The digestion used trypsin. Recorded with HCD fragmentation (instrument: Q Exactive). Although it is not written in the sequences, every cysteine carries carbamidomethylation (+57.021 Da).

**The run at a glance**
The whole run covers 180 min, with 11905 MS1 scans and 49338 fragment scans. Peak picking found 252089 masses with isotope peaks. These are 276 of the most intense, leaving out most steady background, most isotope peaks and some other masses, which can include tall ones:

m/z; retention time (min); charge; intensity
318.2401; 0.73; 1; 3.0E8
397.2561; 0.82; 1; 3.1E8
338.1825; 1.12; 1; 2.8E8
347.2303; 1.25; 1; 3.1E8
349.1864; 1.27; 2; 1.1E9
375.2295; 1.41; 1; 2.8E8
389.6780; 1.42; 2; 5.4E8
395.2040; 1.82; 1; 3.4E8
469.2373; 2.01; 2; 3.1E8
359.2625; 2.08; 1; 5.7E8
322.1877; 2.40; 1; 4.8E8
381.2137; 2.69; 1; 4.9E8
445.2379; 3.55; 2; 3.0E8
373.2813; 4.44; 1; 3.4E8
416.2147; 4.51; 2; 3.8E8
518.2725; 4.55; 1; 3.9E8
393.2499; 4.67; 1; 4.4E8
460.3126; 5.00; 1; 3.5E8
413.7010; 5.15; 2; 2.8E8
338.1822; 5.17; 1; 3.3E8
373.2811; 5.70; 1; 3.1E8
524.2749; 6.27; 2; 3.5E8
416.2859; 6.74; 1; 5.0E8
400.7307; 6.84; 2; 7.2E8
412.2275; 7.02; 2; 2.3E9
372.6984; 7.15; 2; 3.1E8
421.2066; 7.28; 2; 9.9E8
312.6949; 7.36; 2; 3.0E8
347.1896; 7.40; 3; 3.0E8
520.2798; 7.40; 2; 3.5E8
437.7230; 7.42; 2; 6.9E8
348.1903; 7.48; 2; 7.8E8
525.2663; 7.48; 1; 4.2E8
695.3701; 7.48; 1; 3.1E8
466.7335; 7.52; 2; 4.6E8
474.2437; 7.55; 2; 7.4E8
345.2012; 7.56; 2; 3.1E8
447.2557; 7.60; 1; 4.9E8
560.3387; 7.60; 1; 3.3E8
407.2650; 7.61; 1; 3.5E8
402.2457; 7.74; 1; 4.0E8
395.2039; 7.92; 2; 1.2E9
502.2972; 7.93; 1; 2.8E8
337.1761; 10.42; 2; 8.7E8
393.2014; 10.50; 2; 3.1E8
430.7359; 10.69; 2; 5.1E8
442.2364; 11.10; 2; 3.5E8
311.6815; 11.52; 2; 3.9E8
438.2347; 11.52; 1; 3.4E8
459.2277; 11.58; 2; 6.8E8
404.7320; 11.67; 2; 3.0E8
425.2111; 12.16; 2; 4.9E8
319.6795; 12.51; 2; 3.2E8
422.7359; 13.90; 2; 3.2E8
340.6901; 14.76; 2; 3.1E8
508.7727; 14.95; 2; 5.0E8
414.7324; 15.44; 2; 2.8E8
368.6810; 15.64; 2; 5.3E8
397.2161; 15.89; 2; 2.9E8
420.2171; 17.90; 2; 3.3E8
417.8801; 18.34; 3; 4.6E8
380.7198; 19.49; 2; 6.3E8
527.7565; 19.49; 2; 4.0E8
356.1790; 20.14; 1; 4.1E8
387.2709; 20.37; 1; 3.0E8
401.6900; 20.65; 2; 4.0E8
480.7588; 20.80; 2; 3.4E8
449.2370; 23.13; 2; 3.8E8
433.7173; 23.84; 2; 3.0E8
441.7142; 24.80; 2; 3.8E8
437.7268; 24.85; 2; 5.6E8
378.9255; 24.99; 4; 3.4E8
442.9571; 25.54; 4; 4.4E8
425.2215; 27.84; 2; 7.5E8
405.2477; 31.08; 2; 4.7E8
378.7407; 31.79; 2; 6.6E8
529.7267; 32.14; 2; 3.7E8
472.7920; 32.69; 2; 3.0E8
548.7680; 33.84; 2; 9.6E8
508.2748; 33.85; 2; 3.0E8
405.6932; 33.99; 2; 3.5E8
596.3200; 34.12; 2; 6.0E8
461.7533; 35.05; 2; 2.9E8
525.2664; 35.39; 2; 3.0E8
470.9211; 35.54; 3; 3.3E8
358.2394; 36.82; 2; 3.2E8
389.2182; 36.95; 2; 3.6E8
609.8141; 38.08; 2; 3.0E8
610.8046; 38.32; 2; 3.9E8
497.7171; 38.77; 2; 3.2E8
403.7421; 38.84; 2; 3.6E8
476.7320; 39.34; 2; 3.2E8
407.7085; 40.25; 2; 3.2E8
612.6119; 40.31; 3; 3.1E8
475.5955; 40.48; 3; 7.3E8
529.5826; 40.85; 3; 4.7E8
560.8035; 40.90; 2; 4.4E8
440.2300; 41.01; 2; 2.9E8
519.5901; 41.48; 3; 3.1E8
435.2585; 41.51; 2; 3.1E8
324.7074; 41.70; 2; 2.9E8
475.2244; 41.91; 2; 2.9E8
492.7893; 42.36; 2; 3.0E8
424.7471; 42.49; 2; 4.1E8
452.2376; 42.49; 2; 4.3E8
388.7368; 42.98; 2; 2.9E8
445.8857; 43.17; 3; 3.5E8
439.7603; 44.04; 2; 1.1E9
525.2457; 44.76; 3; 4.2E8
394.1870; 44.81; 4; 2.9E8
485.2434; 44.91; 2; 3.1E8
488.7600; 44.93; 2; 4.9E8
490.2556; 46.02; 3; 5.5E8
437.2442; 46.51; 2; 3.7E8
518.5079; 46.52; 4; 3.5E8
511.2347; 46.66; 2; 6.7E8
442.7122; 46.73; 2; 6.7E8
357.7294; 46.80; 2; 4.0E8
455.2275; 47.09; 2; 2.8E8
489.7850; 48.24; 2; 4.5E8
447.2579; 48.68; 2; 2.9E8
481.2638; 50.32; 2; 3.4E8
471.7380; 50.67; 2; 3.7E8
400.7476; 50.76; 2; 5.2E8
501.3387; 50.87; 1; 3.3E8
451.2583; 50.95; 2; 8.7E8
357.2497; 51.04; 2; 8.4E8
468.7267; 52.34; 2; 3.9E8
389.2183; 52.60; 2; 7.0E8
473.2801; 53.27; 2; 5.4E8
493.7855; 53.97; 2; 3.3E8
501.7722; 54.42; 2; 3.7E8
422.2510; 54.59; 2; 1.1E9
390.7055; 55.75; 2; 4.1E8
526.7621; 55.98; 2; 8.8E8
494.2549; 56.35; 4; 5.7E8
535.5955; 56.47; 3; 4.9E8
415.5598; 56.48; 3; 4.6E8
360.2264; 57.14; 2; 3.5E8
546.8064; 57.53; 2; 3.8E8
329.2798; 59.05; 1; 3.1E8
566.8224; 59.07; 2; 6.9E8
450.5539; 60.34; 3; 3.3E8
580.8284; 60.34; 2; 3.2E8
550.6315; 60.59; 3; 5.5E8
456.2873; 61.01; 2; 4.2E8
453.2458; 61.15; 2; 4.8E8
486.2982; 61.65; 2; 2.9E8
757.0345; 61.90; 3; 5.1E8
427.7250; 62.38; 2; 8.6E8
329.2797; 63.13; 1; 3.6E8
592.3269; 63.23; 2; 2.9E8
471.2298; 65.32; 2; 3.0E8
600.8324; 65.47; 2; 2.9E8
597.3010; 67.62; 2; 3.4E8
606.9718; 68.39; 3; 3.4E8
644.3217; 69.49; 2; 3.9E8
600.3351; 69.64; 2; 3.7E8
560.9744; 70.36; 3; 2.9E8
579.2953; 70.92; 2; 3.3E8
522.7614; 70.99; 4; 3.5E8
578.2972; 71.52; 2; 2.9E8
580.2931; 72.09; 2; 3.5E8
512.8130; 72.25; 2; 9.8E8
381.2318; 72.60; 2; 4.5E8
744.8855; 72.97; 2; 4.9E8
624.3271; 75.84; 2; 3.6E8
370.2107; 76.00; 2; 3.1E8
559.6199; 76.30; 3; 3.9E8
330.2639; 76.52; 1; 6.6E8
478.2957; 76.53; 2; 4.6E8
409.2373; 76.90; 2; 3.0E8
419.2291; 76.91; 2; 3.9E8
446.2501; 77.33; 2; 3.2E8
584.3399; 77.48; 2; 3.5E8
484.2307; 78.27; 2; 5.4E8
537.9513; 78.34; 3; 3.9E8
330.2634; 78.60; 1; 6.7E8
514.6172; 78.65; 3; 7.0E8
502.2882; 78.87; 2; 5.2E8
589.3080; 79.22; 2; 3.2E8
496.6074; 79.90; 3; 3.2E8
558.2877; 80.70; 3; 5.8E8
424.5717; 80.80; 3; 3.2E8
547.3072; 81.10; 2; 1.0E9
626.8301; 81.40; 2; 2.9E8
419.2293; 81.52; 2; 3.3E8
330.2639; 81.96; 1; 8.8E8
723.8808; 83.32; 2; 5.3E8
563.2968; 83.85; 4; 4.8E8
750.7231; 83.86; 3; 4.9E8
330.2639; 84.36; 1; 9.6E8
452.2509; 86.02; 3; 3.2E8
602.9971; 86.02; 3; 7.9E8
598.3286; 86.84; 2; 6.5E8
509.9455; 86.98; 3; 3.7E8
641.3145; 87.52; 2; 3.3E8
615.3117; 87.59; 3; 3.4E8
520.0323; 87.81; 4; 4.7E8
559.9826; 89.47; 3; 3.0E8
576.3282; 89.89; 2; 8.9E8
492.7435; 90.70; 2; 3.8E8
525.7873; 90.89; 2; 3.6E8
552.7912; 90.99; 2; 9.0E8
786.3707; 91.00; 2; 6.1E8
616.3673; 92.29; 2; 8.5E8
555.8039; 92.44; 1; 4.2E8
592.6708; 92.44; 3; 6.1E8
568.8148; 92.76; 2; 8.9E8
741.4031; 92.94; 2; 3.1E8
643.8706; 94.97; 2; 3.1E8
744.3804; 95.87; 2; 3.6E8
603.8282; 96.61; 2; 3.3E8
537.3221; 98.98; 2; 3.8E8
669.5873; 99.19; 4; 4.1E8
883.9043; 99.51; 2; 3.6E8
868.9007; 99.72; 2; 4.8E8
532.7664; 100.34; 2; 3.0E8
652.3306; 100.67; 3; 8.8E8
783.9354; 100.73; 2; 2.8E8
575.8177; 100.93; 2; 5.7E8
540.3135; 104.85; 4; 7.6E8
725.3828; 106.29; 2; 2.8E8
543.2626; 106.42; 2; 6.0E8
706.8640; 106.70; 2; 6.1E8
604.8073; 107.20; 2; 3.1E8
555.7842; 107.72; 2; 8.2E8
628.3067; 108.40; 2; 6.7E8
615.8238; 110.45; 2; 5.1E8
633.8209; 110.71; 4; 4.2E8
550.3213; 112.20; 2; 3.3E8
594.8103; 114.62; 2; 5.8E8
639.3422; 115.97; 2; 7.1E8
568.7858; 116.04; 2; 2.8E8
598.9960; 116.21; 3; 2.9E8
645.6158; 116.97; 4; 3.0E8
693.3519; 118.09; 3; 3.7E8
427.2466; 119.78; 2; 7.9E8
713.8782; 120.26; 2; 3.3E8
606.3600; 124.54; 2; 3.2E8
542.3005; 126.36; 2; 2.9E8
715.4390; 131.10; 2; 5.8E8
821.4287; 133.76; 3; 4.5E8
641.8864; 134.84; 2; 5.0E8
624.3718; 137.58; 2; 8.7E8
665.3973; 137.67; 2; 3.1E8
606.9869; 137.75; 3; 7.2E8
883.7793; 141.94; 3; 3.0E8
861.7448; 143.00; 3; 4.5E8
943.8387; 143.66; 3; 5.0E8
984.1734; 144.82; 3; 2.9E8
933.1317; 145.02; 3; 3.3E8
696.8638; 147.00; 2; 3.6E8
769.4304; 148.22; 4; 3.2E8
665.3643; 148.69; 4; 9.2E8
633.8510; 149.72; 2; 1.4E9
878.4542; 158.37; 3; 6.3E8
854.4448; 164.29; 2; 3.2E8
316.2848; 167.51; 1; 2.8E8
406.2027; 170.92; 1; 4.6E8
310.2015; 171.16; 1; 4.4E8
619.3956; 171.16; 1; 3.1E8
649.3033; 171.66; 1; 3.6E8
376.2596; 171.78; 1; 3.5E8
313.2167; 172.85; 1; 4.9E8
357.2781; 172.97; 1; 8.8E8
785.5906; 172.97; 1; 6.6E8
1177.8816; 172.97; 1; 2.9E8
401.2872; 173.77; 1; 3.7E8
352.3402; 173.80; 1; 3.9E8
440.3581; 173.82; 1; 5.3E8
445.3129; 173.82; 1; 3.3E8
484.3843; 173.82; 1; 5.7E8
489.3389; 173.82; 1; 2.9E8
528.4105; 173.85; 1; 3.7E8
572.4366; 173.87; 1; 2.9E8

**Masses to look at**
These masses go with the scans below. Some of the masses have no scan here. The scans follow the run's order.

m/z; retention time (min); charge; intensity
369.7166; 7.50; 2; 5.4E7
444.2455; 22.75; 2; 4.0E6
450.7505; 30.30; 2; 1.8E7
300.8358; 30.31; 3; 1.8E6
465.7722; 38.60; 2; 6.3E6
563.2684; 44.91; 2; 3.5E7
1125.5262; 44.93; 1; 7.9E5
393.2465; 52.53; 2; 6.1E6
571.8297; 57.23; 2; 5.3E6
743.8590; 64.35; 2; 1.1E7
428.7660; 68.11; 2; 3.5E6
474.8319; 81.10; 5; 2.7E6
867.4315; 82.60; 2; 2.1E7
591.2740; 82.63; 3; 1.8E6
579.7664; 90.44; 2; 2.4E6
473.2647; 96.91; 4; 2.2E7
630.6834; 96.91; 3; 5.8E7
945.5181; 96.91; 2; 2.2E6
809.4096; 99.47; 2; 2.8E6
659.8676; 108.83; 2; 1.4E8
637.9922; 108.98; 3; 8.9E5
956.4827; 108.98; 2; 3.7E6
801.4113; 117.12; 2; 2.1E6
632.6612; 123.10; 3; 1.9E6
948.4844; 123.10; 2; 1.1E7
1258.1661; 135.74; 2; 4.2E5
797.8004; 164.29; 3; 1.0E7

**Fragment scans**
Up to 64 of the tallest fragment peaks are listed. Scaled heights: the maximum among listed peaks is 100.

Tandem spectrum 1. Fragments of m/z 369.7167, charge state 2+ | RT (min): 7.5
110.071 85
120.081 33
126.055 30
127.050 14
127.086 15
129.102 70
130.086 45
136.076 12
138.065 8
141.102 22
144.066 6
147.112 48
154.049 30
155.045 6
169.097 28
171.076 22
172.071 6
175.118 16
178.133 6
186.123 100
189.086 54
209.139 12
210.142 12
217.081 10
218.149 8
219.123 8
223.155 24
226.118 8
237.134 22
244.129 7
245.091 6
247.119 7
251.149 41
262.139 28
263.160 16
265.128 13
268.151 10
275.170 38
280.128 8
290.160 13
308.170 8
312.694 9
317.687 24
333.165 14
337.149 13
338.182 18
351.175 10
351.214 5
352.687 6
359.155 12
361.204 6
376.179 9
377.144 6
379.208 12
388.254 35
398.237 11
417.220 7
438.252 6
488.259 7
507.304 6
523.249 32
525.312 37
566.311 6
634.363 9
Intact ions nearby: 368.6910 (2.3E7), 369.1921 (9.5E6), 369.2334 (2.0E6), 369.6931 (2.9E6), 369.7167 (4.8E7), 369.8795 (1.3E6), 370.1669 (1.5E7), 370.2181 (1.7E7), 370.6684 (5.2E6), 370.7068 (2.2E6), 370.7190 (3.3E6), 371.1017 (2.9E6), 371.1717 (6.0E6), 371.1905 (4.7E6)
Likeliest peptide: NVHLGAK
Match confidence: very high, 99%
Competing matches: nothing close
Explained peaks:
imm. H	110.071
y1-H2O	129.102
y1-NH3	130.086
y1	147.112
a2	186.123
y2	218.149
y5++	263.160
y3	275.170
internal HLG	308.170
y6++	312.694
b3-H2O	333.165
b3	351.175
parent-NH3++	361.204
internal HLGA	379.208
y4	388.254
y5	525.312

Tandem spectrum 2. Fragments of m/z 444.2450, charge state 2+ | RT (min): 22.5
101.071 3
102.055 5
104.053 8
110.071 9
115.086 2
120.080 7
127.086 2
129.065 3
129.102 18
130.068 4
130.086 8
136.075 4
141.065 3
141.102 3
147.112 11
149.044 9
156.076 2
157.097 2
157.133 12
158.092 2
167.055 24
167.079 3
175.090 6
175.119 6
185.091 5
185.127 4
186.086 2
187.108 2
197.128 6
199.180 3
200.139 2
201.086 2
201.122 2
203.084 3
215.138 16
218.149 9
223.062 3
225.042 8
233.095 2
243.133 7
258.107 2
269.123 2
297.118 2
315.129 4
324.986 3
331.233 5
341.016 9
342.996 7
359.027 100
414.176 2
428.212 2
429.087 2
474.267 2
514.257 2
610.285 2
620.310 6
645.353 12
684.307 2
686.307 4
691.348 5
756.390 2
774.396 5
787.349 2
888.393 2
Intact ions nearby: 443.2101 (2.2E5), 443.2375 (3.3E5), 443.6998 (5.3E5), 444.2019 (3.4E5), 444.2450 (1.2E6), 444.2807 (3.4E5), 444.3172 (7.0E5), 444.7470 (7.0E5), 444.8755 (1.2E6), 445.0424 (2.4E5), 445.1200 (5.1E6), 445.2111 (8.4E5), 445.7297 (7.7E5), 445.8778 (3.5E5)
Likeliest peptide: IEGGAELAK
Match confidence: very high, 99%
Competing matches: nothing close
Explained peaks:
imm. E	102.055
y1-H2O	129.102
y1-NH3	130.086
y1	147.112
y2-H2O	200.139
y2-NH3	201.122
a2	215.138
y2	218.149
b2	243.133
y3	331.233
b5	428.212
y7	645.353
y8-H2O	756.390
y8	774.396

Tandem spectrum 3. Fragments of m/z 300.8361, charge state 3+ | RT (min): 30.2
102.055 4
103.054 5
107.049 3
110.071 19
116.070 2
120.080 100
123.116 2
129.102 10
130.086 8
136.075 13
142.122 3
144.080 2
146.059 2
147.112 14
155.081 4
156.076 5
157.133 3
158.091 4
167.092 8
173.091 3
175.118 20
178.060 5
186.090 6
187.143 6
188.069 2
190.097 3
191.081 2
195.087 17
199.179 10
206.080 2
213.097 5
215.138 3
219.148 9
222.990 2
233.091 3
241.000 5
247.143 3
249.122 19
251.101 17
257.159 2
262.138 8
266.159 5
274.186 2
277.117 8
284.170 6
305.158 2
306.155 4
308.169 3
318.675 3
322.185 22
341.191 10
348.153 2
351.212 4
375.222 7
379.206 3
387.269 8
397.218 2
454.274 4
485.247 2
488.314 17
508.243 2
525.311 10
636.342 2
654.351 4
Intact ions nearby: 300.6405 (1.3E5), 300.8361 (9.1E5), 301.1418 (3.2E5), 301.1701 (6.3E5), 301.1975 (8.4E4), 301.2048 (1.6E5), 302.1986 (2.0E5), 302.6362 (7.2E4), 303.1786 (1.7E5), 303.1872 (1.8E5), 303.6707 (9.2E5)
Likeliest peptide: VFEALGHK
Match confidence: very high, 99%
Competing matches: nothing close
Explained peaks:
imm. E	102.055
imm. H	110.071
imm. F	120.080
y1-H2O	129.102
y1-NH3	130.086
y1	147.112
a2	219.148
b2	247.143
y2-H2O	266.159
y2	284.170
internal LGH	308.169
y6-H2O++	318.675
y3	341.191
internal FEA	348.153
internal ALGH	379.206
y4	454.274
y5	525.311
y6-H2O	636.342
y6	654.351

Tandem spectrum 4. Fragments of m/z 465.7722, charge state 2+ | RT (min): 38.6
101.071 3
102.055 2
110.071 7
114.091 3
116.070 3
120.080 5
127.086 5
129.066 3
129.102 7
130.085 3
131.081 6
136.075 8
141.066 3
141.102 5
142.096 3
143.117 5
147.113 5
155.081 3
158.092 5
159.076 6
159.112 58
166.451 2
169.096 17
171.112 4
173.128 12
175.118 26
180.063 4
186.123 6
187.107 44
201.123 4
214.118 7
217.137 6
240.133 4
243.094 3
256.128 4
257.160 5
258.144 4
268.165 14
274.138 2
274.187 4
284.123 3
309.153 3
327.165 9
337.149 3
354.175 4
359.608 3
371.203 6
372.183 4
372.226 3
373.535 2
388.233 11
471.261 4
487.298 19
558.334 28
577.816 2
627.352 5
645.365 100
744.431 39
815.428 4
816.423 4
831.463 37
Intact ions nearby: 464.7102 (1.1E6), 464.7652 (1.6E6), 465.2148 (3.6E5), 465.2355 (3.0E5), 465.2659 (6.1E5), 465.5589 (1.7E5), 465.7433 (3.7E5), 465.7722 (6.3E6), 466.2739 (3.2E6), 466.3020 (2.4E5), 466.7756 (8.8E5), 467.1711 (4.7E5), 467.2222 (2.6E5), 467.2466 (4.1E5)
Likeliest peptide: VSVSAVNVR
Match confidence: very high, 99%
Competing matches: nothing close
Explained peaks:
internal SA-CO	131.081
internal SA-H2O	141.066
internal AV-CO	143.117
y1-NH3	158.092
internal SA	159.076
a2	159.112
b2-H2O	169.096
internal AV	171.112
y1	175.118
internal VN-CO	186.123
b2	187.107
internal VN	214.118
internal VSA-H2O	240.133
internal SVS-H2O	256.128
y2-NH3	257.160
internal VSA	258.144
b3-H2O	268.165
internal SVS	274.138
y2	274.187
y3-NH3	371.203
y3	388.233
y4	487.298
y5	558.334
y6-H2O	627.352
y6	645.365
y7	744.431
y8	831.463

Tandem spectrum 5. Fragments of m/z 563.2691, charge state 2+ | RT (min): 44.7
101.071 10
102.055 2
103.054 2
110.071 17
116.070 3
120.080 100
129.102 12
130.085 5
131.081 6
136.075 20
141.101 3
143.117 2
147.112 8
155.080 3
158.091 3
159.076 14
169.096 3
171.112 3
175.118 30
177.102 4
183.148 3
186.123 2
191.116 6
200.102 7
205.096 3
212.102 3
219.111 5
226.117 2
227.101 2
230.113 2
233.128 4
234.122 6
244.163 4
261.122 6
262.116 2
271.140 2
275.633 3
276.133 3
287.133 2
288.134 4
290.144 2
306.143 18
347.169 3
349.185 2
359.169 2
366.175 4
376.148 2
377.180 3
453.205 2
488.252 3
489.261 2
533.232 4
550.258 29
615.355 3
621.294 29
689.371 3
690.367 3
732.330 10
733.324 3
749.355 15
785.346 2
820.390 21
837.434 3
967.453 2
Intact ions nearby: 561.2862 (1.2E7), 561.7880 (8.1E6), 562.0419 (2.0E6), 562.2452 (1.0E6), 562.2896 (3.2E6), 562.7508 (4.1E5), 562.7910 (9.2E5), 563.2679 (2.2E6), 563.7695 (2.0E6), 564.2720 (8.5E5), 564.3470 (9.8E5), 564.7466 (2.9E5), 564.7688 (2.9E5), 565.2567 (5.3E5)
Likeliest peptide: TGFAQAPYDR
Match confidence: very high, 99%
Competing matches: nothing close
Explained peaks:
imm. Q	101.071
imm. F	120.080
a2	131.081
imm. Y	136.075
internal AP-CO	141.101
y1-NH3	158.091
b2	159.076
internal AP	169.096
y1	175.118
internal GF-CO	177.102
internal FA-CO	191.116
internal AQ	200.102
internal GF	205.096
internal FA	219.111
internal PY-CO	233.128
internal PY	261.122
internal AQA	271.140
internal GFA	276.133
b3-H2O	288.134
y2	290.144
b3	306.143
internal FAQ	347.169
a4	349.185
b4-H2O	359.169
y6-H2O++	366.175
internal PYD	376.148
b4	377.180
y3	453.205
y4-NH3	533.232
y4	550.258
y5	621.294
y6-NH3	732.330
y6	749.355
y7	820.390
y8	967.453

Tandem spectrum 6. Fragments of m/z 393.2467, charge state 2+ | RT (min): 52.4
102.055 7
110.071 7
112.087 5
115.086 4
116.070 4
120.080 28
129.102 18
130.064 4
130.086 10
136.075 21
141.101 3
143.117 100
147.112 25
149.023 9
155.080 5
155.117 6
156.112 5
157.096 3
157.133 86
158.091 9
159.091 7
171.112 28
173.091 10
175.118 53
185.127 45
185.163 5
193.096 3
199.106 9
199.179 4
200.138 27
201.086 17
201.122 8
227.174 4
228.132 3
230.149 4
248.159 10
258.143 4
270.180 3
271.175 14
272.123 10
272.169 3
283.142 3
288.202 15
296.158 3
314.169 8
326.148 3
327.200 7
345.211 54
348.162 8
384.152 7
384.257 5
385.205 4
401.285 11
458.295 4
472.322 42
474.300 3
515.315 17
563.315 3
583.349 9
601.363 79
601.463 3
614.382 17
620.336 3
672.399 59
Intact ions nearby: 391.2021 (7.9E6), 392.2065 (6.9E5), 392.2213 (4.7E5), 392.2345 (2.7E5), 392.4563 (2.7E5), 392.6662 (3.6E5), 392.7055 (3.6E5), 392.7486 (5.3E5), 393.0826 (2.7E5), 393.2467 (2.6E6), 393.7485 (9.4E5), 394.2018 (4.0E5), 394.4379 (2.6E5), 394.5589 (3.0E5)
Likeliest peptide: LAEALLR
Match confidence: very high, 99%
Competing matches: nothing close
Explained peaks:
imm. E	102.055
imm. R-NH3	112.087
a2	157.133
y1-NH3	158.091
internal AE-CO	173.091
y1	175.118
b2	185.127
internal LL-CO	199.179
internal AE	201.086
internal LL	227.174
y2-NH3	271.175
internal AEA	272.123
y2	288.202
b3-H2O	296.158
b3	314.169
y3-NH3	384.257
b4	385.205
y3	401.285
y4	472.322
y5-H2O	583.349
y5	601.363
y6	672.399

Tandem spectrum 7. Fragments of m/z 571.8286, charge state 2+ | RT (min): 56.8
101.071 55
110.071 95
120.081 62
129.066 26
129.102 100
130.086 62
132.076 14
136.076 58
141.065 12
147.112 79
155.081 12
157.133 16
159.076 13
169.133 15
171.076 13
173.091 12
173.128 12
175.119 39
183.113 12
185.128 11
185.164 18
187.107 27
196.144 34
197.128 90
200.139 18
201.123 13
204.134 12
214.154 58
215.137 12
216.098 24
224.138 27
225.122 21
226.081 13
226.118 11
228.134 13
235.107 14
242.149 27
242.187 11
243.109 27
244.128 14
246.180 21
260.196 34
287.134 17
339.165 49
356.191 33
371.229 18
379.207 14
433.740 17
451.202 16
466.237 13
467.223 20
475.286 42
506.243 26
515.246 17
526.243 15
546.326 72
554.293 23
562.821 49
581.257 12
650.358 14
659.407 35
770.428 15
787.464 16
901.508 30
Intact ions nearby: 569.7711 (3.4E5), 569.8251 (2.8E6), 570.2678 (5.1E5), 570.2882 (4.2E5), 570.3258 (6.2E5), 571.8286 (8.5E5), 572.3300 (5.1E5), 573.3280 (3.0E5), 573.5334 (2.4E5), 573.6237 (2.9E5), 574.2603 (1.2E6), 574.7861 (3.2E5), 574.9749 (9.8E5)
Likeliest peptide: QLNQLASQLK
Match confidence: very high, 99%
Competing matches: nothing close
Explained peaks:
a1	101.071
y1-H2O	129.102
y1-NH3	130.086
internal AS-H2O	141.065
y1	147.112
internal LA-CO	157.133
internal AS	159.076
internal LA	185.128
internal LN-CO	200.139
a2	214.154
internal SQ	216.098
b2-H2O	224.138
b2-NH3	225.122
internal LN	228.134
b2	242.149
y2-H2O	242.187
internal NQ	243.109
y2	260.196
internal ASQ	287.134
b3-NH3	339.165
b3	356.191
y3-NH3	371.229
b4-H2O	466.237
b4-NH3	467.223
y4	475.286
y5	546.326
parent-H2O++	562.821
b6-H2O	650.358
y6	659.407
y7	787.464
y8	901.508

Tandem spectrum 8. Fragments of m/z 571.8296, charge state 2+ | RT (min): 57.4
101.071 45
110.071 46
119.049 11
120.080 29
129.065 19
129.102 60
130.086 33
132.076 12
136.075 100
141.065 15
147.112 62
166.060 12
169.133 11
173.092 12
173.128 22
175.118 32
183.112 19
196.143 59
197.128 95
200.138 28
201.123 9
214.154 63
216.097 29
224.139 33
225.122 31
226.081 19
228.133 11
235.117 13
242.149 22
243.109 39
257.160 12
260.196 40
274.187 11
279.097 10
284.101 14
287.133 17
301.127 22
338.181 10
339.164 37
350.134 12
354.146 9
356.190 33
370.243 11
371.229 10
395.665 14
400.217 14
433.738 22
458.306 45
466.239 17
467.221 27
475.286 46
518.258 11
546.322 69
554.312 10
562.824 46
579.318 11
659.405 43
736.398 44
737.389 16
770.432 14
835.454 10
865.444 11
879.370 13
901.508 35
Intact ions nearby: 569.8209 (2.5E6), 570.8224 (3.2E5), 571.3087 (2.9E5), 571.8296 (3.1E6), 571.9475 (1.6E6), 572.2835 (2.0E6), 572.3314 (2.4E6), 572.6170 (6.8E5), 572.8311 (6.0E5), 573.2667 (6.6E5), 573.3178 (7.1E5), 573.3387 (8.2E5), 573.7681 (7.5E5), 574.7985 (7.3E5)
The same precursor as scan 7. The peaks in common include that scan's b2, b3, y1, y2, y4, y5, y6 and y8.
Likeliest peptide: QLNQLASQLK
Match confidence: very high, 99%
Competing matches: nothing close
Explained peaks:
a1	101.071
y1-H2O	129.102
y1-NH3	130.086
y1	147.112
internal LN-CO	200.138
a2	214.154
internal SQ	216.097
b2-H2O	224.139
b2-NH3	225.122
internal LN	228.133
b2	242.149
internal NQ	243.109
y2	260.196
internal ASQ	287.133
b3-H2O	338.181
b3-NH3	339.164
b3	356.190
y3-H2O	370.243
y3-NH3	371.229
internal QLAS	400.217
b4-H2O	466.239
b4-NH3	467.221
y4	475.286
y5	546.322
parent-H2O++	562.824
b5-H2O	579.318
y6	659.405
b7-H2O	737.389
y7-NH3	770.432
b8-H2O	865.444
y8	901.508

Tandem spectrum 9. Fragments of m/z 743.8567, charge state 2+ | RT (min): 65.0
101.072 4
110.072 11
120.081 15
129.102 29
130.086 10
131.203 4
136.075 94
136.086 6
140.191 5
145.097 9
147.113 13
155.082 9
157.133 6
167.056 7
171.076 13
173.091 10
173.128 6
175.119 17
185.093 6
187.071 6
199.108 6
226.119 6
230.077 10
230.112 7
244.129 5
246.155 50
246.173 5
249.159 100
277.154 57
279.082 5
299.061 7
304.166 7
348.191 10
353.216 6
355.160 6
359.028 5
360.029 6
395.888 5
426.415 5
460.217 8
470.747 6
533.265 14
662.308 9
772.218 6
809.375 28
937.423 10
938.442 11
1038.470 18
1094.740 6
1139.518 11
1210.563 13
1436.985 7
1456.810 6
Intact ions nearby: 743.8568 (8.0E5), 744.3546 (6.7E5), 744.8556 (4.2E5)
Likeliest peptide: YLATTQFEATDAR
Match confidence: very high, 99%
Competing matches: nothing close
Explained peaks:
imm. Q	101.072
imm. F	120.081
imm. Y	136.075
internal AT-CO	145.097
internal AT-H2O	155.082
internal AT	173.091
y1	175.119
internal DA	187.071
internal TQ	230.112
y2	246.155
a2	249.159
b2	277.154
b3	348.191
y8-H2O++	460.217
y5	533.265
y6	662.308
y7	809.375
y8	937.423
y9	1038.470
y10	1139.518
y11	1210.563

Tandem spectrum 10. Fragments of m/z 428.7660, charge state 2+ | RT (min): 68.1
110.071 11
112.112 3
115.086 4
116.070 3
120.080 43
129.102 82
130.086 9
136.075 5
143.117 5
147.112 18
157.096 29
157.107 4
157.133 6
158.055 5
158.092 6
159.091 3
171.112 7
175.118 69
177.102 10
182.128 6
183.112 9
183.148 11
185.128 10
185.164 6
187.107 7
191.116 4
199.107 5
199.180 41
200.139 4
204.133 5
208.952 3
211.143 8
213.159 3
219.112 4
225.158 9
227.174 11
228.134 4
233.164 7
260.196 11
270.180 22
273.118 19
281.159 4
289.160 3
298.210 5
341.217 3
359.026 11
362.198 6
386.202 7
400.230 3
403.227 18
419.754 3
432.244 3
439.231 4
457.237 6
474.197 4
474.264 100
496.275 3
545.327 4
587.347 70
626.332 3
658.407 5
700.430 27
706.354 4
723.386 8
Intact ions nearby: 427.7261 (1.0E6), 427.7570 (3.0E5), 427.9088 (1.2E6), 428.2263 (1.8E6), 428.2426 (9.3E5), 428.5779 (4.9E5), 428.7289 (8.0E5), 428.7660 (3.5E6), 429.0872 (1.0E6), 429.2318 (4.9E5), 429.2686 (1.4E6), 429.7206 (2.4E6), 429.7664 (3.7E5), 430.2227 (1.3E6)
Likeliest peptide: GVIIALDR
Match confidence: moderate, 80%
Competing matches: nothing close
Explained peaks:
a2	129.102
b2	157.096
y1-H2O	157.107
internal IA-CO	157.133
y1-NH3	158.092
y1	175.118
internal IA	185.128
internal VI-CO	185.164
internal II-CO	199.180
internal VI	213.159
internal II	227.174
b3	270.180
y2-NH3	273.118
internal IIA	298.210
y3-NH3	386.202
y3	403.227
y4-NH3	457.237
y4	474.264
y5	587.347
y6	700.430

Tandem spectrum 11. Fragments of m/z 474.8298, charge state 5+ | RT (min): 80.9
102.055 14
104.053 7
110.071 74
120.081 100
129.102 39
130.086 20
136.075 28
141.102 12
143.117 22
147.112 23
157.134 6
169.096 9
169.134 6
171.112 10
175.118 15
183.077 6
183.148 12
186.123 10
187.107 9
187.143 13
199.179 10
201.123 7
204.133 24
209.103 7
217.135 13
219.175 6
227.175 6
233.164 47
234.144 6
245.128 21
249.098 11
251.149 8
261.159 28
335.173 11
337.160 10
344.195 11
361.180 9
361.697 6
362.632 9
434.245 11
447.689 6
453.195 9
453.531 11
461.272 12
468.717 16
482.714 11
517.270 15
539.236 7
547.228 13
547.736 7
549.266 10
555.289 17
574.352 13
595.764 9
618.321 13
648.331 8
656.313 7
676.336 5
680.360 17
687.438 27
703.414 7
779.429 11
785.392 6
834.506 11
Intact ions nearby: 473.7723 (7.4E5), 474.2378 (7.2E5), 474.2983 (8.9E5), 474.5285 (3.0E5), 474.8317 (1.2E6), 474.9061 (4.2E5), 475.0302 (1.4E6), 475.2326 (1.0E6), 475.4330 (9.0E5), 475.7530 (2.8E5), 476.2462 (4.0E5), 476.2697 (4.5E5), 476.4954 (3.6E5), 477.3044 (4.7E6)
Likeliest peptide: AQHLFDDHEPAPLNHVDVMGK
Match confidence: very high, 99%
Competing matches: nothing close
Explained peaks:
imm. E	102.055
imm. M	104.053
imm. H	110.071
imm. F	120.081
y1-H2O	129.102
y1-NH3	130.086
y1	147.112
b2-NH3	183.077
y2-H2O	186.123
y2-NH3	187.107
y2	204.133
y3	335.173
b3	337.160
y4	434.245
b8++	482.714
y5	549.266
y10++	555.289
b10++	595.764
y6	648.331
internal PLNHVD	676.336
y7	785.392

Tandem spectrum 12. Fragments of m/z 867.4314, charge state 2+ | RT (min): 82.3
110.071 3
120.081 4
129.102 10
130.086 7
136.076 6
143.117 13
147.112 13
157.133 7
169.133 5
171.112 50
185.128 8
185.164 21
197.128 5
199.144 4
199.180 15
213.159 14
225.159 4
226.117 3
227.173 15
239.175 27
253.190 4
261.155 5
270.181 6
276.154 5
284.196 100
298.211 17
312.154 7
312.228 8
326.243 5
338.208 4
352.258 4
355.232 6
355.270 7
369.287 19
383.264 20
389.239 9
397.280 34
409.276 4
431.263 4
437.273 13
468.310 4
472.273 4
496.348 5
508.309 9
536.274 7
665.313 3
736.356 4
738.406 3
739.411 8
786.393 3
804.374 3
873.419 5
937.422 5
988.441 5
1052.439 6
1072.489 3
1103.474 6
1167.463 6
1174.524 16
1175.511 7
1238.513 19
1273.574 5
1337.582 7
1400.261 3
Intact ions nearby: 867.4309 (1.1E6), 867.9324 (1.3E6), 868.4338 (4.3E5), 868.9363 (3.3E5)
Likeliest peptide: VAILVADDSNAEM(+15.99)LEK
Match confidence: very high, 99%
Competing matches: nothing close
Explained peaks:
y1-H2O	129.102
y1-NH3	130.086
a2	143.117
y1	147.112
internal AI-CO	157.133
b2	171.112
internal AI	185.128
internal LV-CO	185.164
internal IL-CO	199.180
internal LV	213.159
internal IL	227.173
y2	276.154
b3	284.196
internal AIL	298.211
internal ILV	326.243
a4	369.287
y3	389.239
b4	397.280
y4-CH4SO	472.273
b5	496.348
y4	536.274
y5	665.313
y6	736.356
y7-CH4SO	786.393
y8	937.422
y9	1052.439
y10-CH4SO	1103.474
y10	1167.463
y11-CH4SO	1174.524
y11	1238.513
y12	1337.582

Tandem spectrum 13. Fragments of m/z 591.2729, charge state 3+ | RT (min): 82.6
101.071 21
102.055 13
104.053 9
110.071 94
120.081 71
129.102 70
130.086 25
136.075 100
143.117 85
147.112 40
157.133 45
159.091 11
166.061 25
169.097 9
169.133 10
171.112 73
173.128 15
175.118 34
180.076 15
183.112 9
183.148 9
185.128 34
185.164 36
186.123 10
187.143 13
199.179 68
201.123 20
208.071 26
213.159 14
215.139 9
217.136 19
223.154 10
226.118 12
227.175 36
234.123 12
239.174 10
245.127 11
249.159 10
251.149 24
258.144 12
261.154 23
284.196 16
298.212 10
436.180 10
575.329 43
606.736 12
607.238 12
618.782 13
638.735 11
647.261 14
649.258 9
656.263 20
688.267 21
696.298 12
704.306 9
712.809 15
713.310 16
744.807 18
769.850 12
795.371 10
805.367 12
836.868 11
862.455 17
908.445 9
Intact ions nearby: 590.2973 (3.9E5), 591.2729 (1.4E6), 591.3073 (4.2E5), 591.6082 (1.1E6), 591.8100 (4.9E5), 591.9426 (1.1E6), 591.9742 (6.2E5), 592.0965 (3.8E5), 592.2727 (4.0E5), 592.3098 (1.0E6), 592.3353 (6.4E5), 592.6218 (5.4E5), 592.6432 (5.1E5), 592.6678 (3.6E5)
Likeliest peptide: VAILVADDSNAEM(+15.99)LEK with a calcium ion in place of two protons (+37.947 Da) (unlocalised)
Match confidence: low, 40%
Competing matches: nothing close
Explained peaks:
imm. E	102.055
imm. M	104.053
y1-H2O	129.102
y1-NH3	130.086
a2	143.117
y1	147.112
b2	171.112
y2-H2O	258.144
b3	284.196
internal AIL	298.212
y11-CH4SO++	606.736
y11-CH4SO++ M+1	607.238
y11++	638.735
y12++	688.267
y13-CH4SO++	712.809
y13-CH4SO++ M+1	713.310
y13++	744.807
y15++	836.868

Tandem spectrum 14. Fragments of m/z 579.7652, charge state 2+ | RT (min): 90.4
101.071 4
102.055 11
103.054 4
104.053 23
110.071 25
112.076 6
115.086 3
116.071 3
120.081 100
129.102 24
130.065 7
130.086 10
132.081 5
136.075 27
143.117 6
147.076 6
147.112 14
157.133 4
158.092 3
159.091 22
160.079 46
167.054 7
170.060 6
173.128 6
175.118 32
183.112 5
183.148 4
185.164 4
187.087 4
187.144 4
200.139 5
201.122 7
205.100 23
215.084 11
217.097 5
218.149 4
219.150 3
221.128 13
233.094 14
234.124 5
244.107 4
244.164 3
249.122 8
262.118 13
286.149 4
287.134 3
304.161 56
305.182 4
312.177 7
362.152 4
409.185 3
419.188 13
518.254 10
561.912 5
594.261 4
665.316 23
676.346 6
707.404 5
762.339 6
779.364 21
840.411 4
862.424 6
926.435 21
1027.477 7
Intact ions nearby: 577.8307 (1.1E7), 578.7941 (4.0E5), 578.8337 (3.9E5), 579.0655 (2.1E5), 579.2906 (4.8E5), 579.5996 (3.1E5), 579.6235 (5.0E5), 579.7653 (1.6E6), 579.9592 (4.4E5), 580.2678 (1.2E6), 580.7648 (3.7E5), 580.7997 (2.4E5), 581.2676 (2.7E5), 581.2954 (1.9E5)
Likeliest peptide: MTFNFVDER
Match confidence: very high, 99%
Competing matches: nothing close
Explained peaks:
imm. E	102.055
imm. M	104.053
imm. F	120.081
y1-NH3	158.092
y1	175.118
a2	205.100
b2-H2O	215.084
internal TF-CO	221.128
b2	233.094
internal FN-CO	234.124
internal TF	249.122
internal FN	262.118
y2-H2O	286.149
y2-NH3	287.134
y2	304.161
b3-H2O	362.152
internal FNF	409.185
y3	419.188
y4	518.254
y5	665.316
y6-NH3	762.339
y6	779.364
y7	926.435
y8	1027.477

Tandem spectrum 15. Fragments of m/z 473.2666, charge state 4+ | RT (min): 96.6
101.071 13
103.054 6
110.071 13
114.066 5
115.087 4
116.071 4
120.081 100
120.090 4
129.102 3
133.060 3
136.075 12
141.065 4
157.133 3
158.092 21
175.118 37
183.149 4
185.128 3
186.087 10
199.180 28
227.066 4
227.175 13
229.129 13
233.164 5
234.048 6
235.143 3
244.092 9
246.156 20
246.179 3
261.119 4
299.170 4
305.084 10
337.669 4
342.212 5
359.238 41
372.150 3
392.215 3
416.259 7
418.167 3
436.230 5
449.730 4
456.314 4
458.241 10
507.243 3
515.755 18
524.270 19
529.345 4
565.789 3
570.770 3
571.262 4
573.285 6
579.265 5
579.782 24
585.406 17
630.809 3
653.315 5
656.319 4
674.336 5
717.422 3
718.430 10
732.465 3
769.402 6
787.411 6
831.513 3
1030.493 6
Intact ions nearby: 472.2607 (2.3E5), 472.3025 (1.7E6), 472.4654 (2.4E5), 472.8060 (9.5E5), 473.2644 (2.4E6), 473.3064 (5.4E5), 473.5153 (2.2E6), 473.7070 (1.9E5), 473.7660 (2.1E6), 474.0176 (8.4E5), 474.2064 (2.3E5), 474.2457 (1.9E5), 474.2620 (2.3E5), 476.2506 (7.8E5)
Likeliest peptide: NALHHTIQDQFLLLAR
Match confidence: very high, 99%
Competing matches: nothing close
Explained peaks:
imm. Q	101.071
imm. H	110.071
imm. F	120.081
internal AL-CO	157.133
a2	158.092
y1	175.118
internal AL	185.128
b2	186.087
internal LL-CO	199.180
internal LL	227.175
y2-NH3	229.129
internal QD	244.092
y2	246.156
b3	299.170
b6++	337.669
y3-NH3	342.212
y3	359.238
internal QDQ	372.150
b4	436.230
b8-NH3++	449.730
b8++	458.241
b9-NH3++	507.243
b9++	515.755
b10-H2O++	570.770
b10-NH3++	571.262
b5	573.285
b10++	579.782
y5	585.406
b11++	653.315
b6-H2O	656.319
b6	674.336
y6	732.465
b7-H2O	769.402
b7	787.411
b9	1030.493

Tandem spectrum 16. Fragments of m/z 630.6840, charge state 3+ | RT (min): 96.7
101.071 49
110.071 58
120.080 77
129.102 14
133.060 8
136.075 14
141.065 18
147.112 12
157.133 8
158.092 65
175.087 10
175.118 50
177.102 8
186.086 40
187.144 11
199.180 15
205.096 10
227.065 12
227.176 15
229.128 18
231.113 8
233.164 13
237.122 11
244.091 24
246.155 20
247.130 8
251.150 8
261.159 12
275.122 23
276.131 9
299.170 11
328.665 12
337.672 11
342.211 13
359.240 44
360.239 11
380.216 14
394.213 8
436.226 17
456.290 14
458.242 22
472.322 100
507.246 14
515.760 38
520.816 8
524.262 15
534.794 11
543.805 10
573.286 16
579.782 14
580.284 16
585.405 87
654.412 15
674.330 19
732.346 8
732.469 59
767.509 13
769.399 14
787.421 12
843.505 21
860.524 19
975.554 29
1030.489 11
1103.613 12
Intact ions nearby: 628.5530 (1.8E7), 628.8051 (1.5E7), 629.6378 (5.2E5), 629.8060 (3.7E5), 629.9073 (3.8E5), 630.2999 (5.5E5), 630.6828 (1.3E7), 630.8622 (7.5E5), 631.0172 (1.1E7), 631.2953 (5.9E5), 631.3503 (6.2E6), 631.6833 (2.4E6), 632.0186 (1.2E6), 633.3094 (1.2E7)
The same neutral mass as scan 15, at another charge and at about the same time. The peaks in common include scan 15's b9, b9++, b10++, y1, y2, y3, y5 and y6.
Likeliest peptide: NALHHTIQDQFLLLAR
Match confidence: very high, 99%
Competing matches: nothing close
Explained peaks:
imm. Q	101.071
imm. H	110.071
imm. F	120.080
a2	158.092
y1	175.118
b2	186.086
internal LL-CO	199.180
internal LL	227.176
y2-NH3	229.128
internal FL-CO	233.164
internal QD	244.091
y2	246.155
internal HH-CO	247.130
internal LH	251.150
internal FL	261.159
internal HH	275.122
internal QF	276.131
b3	299.170
b6-H2O++	328.665
b6++	337.672
y3-NH3	342.211
y3	359.240
b7++	394.213
b4	436.226
b8++	458.242
y4	472.322
b9-NH3++	507.246
b9++	515.760
y9-NH3++	543.805
b5	573.286
b10++	579.782
b10++ M+1	580.284
y5	585.405
b6	674.330
y6	732.469
b7-H2O	769.399
b7	787.421
y7-NH3	843.505
y7	860.524
y8	975.554
b9	1030.489
y9	1103.613

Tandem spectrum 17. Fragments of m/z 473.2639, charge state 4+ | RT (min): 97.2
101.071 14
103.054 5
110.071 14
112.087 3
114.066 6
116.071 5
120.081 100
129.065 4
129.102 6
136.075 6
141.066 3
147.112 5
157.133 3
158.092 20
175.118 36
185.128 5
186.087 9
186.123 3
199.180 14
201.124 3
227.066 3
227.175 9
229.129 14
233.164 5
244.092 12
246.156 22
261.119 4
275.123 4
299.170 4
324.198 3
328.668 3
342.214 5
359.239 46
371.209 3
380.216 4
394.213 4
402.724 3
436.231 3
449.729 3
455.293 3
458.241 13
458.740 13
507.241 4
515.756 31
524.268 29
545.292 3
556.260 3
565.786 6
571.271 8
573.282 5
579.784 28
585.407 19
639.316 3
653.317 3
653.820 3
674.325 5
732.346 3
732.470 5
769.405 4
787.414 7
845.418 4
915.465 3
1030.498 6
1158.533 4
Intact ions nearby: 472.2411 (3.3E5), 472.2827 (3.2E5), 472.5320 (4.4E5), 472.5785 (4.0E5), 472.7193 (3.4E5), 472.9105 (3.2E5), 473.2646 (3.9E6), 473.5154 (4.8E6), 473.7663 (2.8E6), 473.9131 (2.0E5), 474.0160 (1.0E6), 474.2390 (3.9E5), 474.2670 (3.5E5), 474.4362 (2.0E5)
Same neutral mass as scan 16, in a different charge state and at about the same time. Recurring here: that scan's b9, b9++, b10++, y1, y2, y3, y5 and y6.
Likeliest peptide: NALHHTIQDQFLLLAR
Match confidence: very high, 99%
Competing matches: nothing close
Explained peaks:
imm. Q	101.071
imm. H	110.071
imm. R-NH3	112.087
imm. F	120.081
internal AL-CO	157.133
a2	158.092
y1	175.118
internal AL	185.128
b2	186.087
internal LL-CO	199.180
internal LL	227.175
y2-NH3	229.129
internal QD	244.092
y2	246.156
internal HH	275.123
b3	299.170
b6-H2O++	328.668
y3-NH3	342.214
y3	359.239
b7++	394.213
b4	436.231
b8-NH3++	449.729
y4-NH3	455.293
b8++	458.241
b8++ M+1	458.740
b9-NH3++	507.241
b9++	515.756
a5	545.292
b5-NH3	556.260
b10-NH3++	571.271
b5	573.282
b10++	579.784
y5	585.407
b11++	653.317
b11++ M+1	653.820
y6	732.470
b7-H2O	769.405
b7	787.414
b9	1030.498

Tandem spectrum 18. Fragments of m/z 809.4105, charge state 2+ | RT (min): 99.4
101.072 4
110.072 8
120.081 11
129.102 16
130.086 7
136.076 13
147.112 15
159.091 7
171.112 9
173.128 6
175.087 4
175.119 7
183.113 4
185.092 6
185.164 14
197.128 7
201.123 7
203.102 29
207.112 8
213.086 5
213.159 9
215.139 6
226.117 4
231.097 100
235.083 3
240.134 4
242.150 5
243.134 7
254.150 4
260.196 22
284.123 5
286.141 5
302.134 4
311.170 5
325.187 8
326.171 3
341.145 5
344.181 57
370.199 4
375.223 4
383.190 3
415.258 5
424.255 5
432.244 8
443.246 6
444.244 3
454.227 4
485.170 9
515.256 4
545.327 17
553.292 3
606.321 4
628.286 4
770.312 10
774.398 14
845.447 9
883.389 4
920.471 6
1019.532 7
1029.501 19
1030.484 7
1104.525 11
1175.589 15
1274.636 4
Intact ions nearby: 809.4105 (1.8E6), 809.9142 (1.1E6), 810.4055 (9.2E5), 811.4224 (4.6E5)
Likeliest peptide: TELVAGW(+15.99)AGGDIGDLK
Match confidence: moderate, 75%
Competing matches: nothing close
Explained peaks:
y1-H2O	129.102
y1-NH3	130.086
y1	147.112
imm. W	159.091
internal VA	171.112
internal LV-CO	185.164
a2	203.102
b2-H2O	213.086
internal LV	213.159
internal EL-CO	215.139
b2	231.097
internal EL	243.134
y2	260.196
internal GDI	286.141
b3-H2O	326.171
b3	344.181
y3	375.223
y4	432.244
b4	443.246
y10-H2O++	515.256
y5	545.327
b6-H2O	553.292
y8	774.398
y10-H2O	1029.501
y10-NH3	1030.484
y11	1104.525
y13	1274.636

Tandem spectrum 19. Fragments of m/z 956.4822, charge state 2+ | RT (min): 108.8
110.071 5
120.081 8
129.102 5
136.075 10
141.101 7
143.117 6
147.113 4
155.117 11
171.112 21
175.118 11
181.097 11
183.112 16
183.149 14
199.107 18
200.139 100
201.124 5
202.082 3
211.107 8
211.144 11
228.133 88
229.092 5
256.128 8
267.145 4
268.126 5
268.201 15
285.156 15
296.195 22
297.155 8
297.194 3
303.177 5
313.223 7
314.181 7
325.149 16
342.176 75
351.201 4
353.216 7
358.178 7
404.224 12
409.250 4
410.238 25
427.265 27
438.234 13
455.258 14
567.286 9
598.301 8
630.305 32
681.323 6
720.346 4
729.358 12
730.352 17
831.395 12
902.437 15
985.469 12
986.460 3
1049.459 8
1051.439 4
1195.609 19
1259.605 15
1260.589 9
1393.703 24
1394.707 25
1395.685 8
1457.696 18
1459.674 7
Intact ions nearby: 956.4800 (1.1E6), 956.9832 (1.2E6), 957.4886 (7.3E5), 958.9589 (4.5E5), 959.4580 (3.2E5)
Likeliest peptide: NIGGLPTPLM(+15.99)ATYYTQR
Match confidence: very high, 99%
Competing matches: nothing close
Explained peaks:
imm. Y	136.075
internal IG-CO	143.117
internal IG	171.112
y1	175.118
internal PT-H2O	181.097
internal LP-CO	183.149
internal PT	199.107
a2	200.139
b2-NH3	211.107
internal LP	211.144
b2	228.133
b3-H2O	267.145
b3-NH3	268.126
b3	285.156
y2	303.177
a4	314.181
b4-NH3	325.149
b4	342.176
internal PLM(+15.99)	358.178
y3	404.224
a5	427.265
b5-NH3	438.234
b5	455.258
y4	567.286
y10++	630.305
y12-H2O++	720.346
y12++	729.358
y5	730.352
y6	831.395
y7	902.437
y8-CH4SO	985.469
y8	1049.459
y10-CH4SO	1195.609
y10	1259.605
y12-CH4SO	1393.703
y12-CH4SO M+1	1394.707
y12	1457.696

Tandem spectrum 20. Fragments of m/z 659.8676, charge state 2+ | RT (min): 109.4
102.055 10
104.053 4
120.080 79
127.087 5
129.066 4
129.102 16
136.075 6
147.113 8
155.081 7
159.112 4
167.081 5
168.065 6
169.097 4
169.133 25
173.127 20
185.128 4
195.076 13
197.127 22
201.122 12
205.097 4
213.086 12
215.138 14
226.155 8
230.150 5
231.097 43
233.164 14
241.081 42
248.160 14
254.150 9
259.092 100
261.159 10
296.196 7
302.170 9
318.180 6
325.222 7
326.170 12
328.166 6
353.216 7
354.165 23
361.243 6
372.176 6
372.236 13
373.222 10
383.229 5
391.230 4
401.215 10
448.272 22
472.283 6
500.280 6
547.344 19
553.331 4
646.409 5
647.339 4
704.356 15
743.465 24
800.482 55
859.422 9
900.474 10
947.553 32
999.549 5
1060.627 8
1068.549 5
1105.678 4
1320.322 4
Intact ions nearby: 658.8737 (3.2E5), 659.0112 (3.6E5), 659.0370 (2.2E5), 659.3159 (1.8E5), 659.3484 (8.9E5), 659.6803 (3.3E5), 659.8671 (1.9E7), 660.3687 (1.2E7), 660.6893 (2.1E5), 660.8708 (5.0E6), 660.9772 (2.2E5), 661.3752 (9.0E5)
Likeliest peptide: EEIFGPVVSLTK
Match confidence: high, 95%
Competing matches: nothing close
Explained peaks:
a1	102.055
imm. F	120.080
internal GP-CO	127.087
y1-H2O	129.102
y1	147.113
internal GP	155.081
internal PV-CO	169.133
internal SL-CO	173.127
internal PV	197.127
internal SL	201.122
internal FG	205.097
internal LT	215.138
y2-H2O	230.150
a2	231.097
internal IF-CO	233.164
b2-H2O	241.081
y2	248.160
internal GPV	254.150
b2	259.092
internal IF	261.159
internal PVV	296.196
internal SLT	302.170
internal IFG	318.180
internal GPVV	353.216
b3-H2O	354.165
y3	361.243
b3	372.176
y7++	372.236
internal PVVS	383.229
internal FGPV	401.215
y4	448.272
y5	547.344
y6	646.409
y7	743.465
y8	800.482
y9	947.553
y10	1060.627

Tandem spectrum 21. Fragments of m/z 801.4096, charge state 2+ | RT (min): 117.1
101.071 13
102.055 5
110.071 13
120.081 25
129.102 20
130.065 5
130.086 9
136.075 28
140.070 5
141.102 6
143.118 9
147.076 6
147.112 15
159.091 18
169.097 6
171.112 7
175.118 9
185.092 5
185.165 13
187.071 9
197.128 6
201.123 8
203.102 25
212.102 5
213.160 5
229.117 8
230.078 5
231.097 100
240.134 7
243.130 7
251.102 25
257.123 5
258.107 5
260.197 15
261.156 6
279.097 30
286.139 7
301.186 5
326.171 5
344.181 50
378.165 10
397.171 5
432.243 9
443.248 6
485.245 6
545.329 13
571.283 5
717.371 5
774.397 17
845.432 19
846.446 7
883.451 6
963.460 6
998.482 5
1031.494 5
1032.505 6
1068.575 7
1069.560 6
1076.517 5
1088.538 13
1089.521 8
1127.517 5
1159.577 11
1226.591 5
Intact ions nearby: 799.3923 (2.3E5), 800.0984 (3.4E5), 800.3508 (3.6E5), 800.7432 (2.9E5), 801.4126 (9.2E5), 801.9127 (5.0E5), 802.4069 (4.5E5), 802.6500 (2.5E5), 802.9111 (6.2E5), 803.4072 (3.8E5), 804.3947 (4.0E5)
Likeliest peptide: TELVAGWAGGDIGDLK
Match confidence: very high, 99%
Competing matches: nothing close
Explained peaks:
imm. E	102.055
y1-H2O	129.102
y1-NH3	130.086
internal VA-CO	143.118
y1	147.112
imm. W	159.091
internal VA	171.112
internal LV-CO	185.165
internal DI-CO	201.123
a2	203.102
internal LV	213.160
internal DI	229.117
internal GGD	230.078
b2	231.097
y2	260.197
internal GDI	286.139
b3-H2O	326.171
b3	344.181
y4	432.243
b4	443.248
y5	545.329
y12-H2O++	571.283
y7	717.371
y8	774.397
y9	845.432
y11	1088.538
y12	1159.577

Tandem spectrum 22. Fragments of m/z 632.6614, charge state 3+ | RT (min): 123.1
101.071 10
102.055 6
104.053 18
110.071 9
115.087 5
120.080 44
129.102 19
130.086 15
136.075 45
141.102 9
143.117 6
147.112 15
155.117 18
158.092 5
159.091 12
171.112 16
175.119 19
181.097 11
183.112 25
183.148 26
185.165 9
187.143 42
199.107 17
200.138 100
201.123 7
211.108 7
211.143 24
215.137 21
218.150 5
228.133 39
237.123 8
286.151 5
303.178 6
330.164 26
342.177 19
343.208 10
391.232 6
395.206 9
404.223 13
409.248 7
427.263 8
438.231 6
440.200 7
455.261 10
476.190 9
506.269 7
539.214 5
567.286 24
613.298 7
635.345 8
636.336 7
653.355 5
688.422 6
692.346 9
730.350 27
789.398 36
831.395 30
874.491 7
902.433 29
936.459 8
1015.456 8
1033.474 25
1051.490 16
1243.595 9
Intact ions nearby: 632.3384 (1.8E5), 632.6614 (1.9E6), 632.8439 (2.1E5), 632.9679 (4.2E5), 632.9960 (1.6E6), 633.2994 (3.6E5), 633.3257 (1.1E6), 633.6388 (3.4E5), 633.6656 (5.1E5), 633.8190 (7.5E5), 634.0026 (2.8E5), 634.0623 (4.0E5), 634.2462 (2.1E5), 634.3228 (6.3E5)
Against scan 19, the neutral mass is about 15.99 Da lighter. Shared peaks include that scan's b5, y1, y2, y3, y4, y5, y6 and y7. Shifted by that mass: that scan's y8 to 1033.474.
Likeliest peptide: NIGGLPTPLMATYYTQR
Match confidence: very high, 99%
Competing matches: nothing close
Explained peaks:
imm. Q	101.071
imm. M	104.053
imm. Y	136.075
internal IG-CO	143.117
y1-NH3	158.092
internal IG	171.112
y1	175.119
internal PT-H2O	181.097
internal LP-CO	183.148
internal PT	199.107
a2	200.138
b2-NH3	211.108
internal LP	211.143
b2	228.133
y2-NH3	286.151
y2	303.178
b4	342.177
y3	404.223
a5	427.263
b5-NH3	438.231
b5	455.261
y4	567.286
y10-H2O++	613.298
b7-H2O	635.345
b7-NH3	636.336
b7	653.355
y5	730.350
y6	831.395
y7	902.433
y8-H2O	1015.456
y8	1033.474
Probable second peptide in the scan: TLDFPWYPAR (2+), giving b2 215.137, b3 330.164, y3 343.208, y4 506.269, y5 692.346, y6 789.398, y8 1051.490

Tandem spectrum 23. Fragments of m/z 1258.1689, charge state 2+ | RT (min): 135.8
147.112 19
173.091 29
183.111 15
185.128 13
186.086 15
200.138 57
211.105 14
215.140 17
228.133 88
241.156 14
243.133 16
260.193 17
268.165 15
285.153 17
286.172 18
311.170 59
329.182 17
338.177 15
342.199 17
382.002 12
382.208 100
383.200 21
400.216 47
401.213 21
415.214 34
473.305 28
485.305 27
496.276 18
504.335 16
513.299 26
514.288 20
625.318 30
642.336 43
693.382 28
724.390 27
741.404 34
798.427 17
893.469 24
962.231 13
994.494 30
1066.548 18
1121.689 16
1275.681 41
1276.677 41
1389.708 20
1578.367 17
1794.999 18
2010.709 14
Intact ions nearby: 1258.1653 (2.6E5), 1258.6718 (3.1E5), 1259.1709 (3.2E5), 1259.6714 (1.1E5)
Likeliest peptide: NITALEVGQVTNPIATAEGYNVIK
Match confidence: very high, 99%
Competing matches: nothing close
Explained peaks:
y1	147.112
internal TA	173.091
internal AL	185.128
internal GQ	186.086
a2	200.138
b2-NH3	211.105
internal IT	215.140
b2	228.133
internal LE	243.133
y2	260.193
internal ITA-H2O	268.165
internal VGQ	285.153
internal ITA	286.172
b3-H2O	311.170
b3	329.182
internal LEV	342.199
b4-H2O	382.208
b4	400.216
internal TALE	415.214
y4	473.305
a5	485.305
b5-NH3	496.276
b5	513.299
b6-NH3	625.318
b6	642.336
y6	693.382
b7-NH3	724.390
b7	741.404
b8	798.427
y8	893.469
y9	994.494
y12	1275.681
y12 M+1	1276.677
y13	1389.708

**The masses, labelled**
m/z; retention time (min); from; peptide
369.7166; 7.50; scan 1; NVHLGAK
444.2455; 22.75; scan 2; IEGGAELAK
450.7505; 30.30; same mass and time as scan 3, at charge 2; VFEALGHK
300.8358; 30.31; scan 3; VFEALGHK
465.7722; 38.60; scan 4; VSVSAVNVR
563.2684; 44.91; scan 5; TGFAQAPYDR
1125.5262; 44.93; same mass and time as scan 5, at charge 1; TGFAQAPYDR
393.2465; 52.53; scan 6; LAEALLR
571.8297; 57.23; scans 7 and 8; QLNQLASQLK
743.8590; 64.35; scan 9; YLATTQFEATDAR
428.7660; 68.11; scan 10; GVIIALDR (uncertain)
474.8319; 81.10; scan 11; AQHLFDDHEPAPLNHVDVMGK
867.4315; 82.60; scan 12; VAILVADDSNAEM(+15.99)LEK
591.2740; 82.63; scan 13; VAILVADDSNAEM(+15.99)LEK, carrying a calcium ion in place of two protons (+37.947 Da) at an undetermined site (only a guess)
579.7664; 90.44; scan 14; MTFNFVDER
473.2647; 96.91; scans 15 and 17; NALHHTIQDQFLLLAR
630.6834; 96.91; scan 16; NALHHTIQDQFLLLAR
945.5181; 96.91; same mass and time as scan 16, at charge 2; NALHHTIQDQFLLLAR
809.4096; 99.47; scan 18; TELVAGW(+15.99)AGGDIGDLK (uncertain)
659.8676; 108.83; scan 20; EEIFGPVVSLTK
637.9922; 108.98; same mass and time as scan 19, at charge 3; NIGGLPTPLM(+15.99)ATYYTQR
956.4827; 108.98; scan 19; NIGGLPTPLM(+15.99)ATYYTQR
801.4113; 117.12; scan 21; TELVAGWAGGDIGDLK
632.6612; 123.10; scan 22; NIGGLPTPLMATYYTQR
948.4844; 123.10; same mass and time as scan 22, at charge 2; NIGGLPTPLMATYYTQR
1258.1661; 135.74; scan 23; NITALEVGQVTNPIATAEGYNVIK
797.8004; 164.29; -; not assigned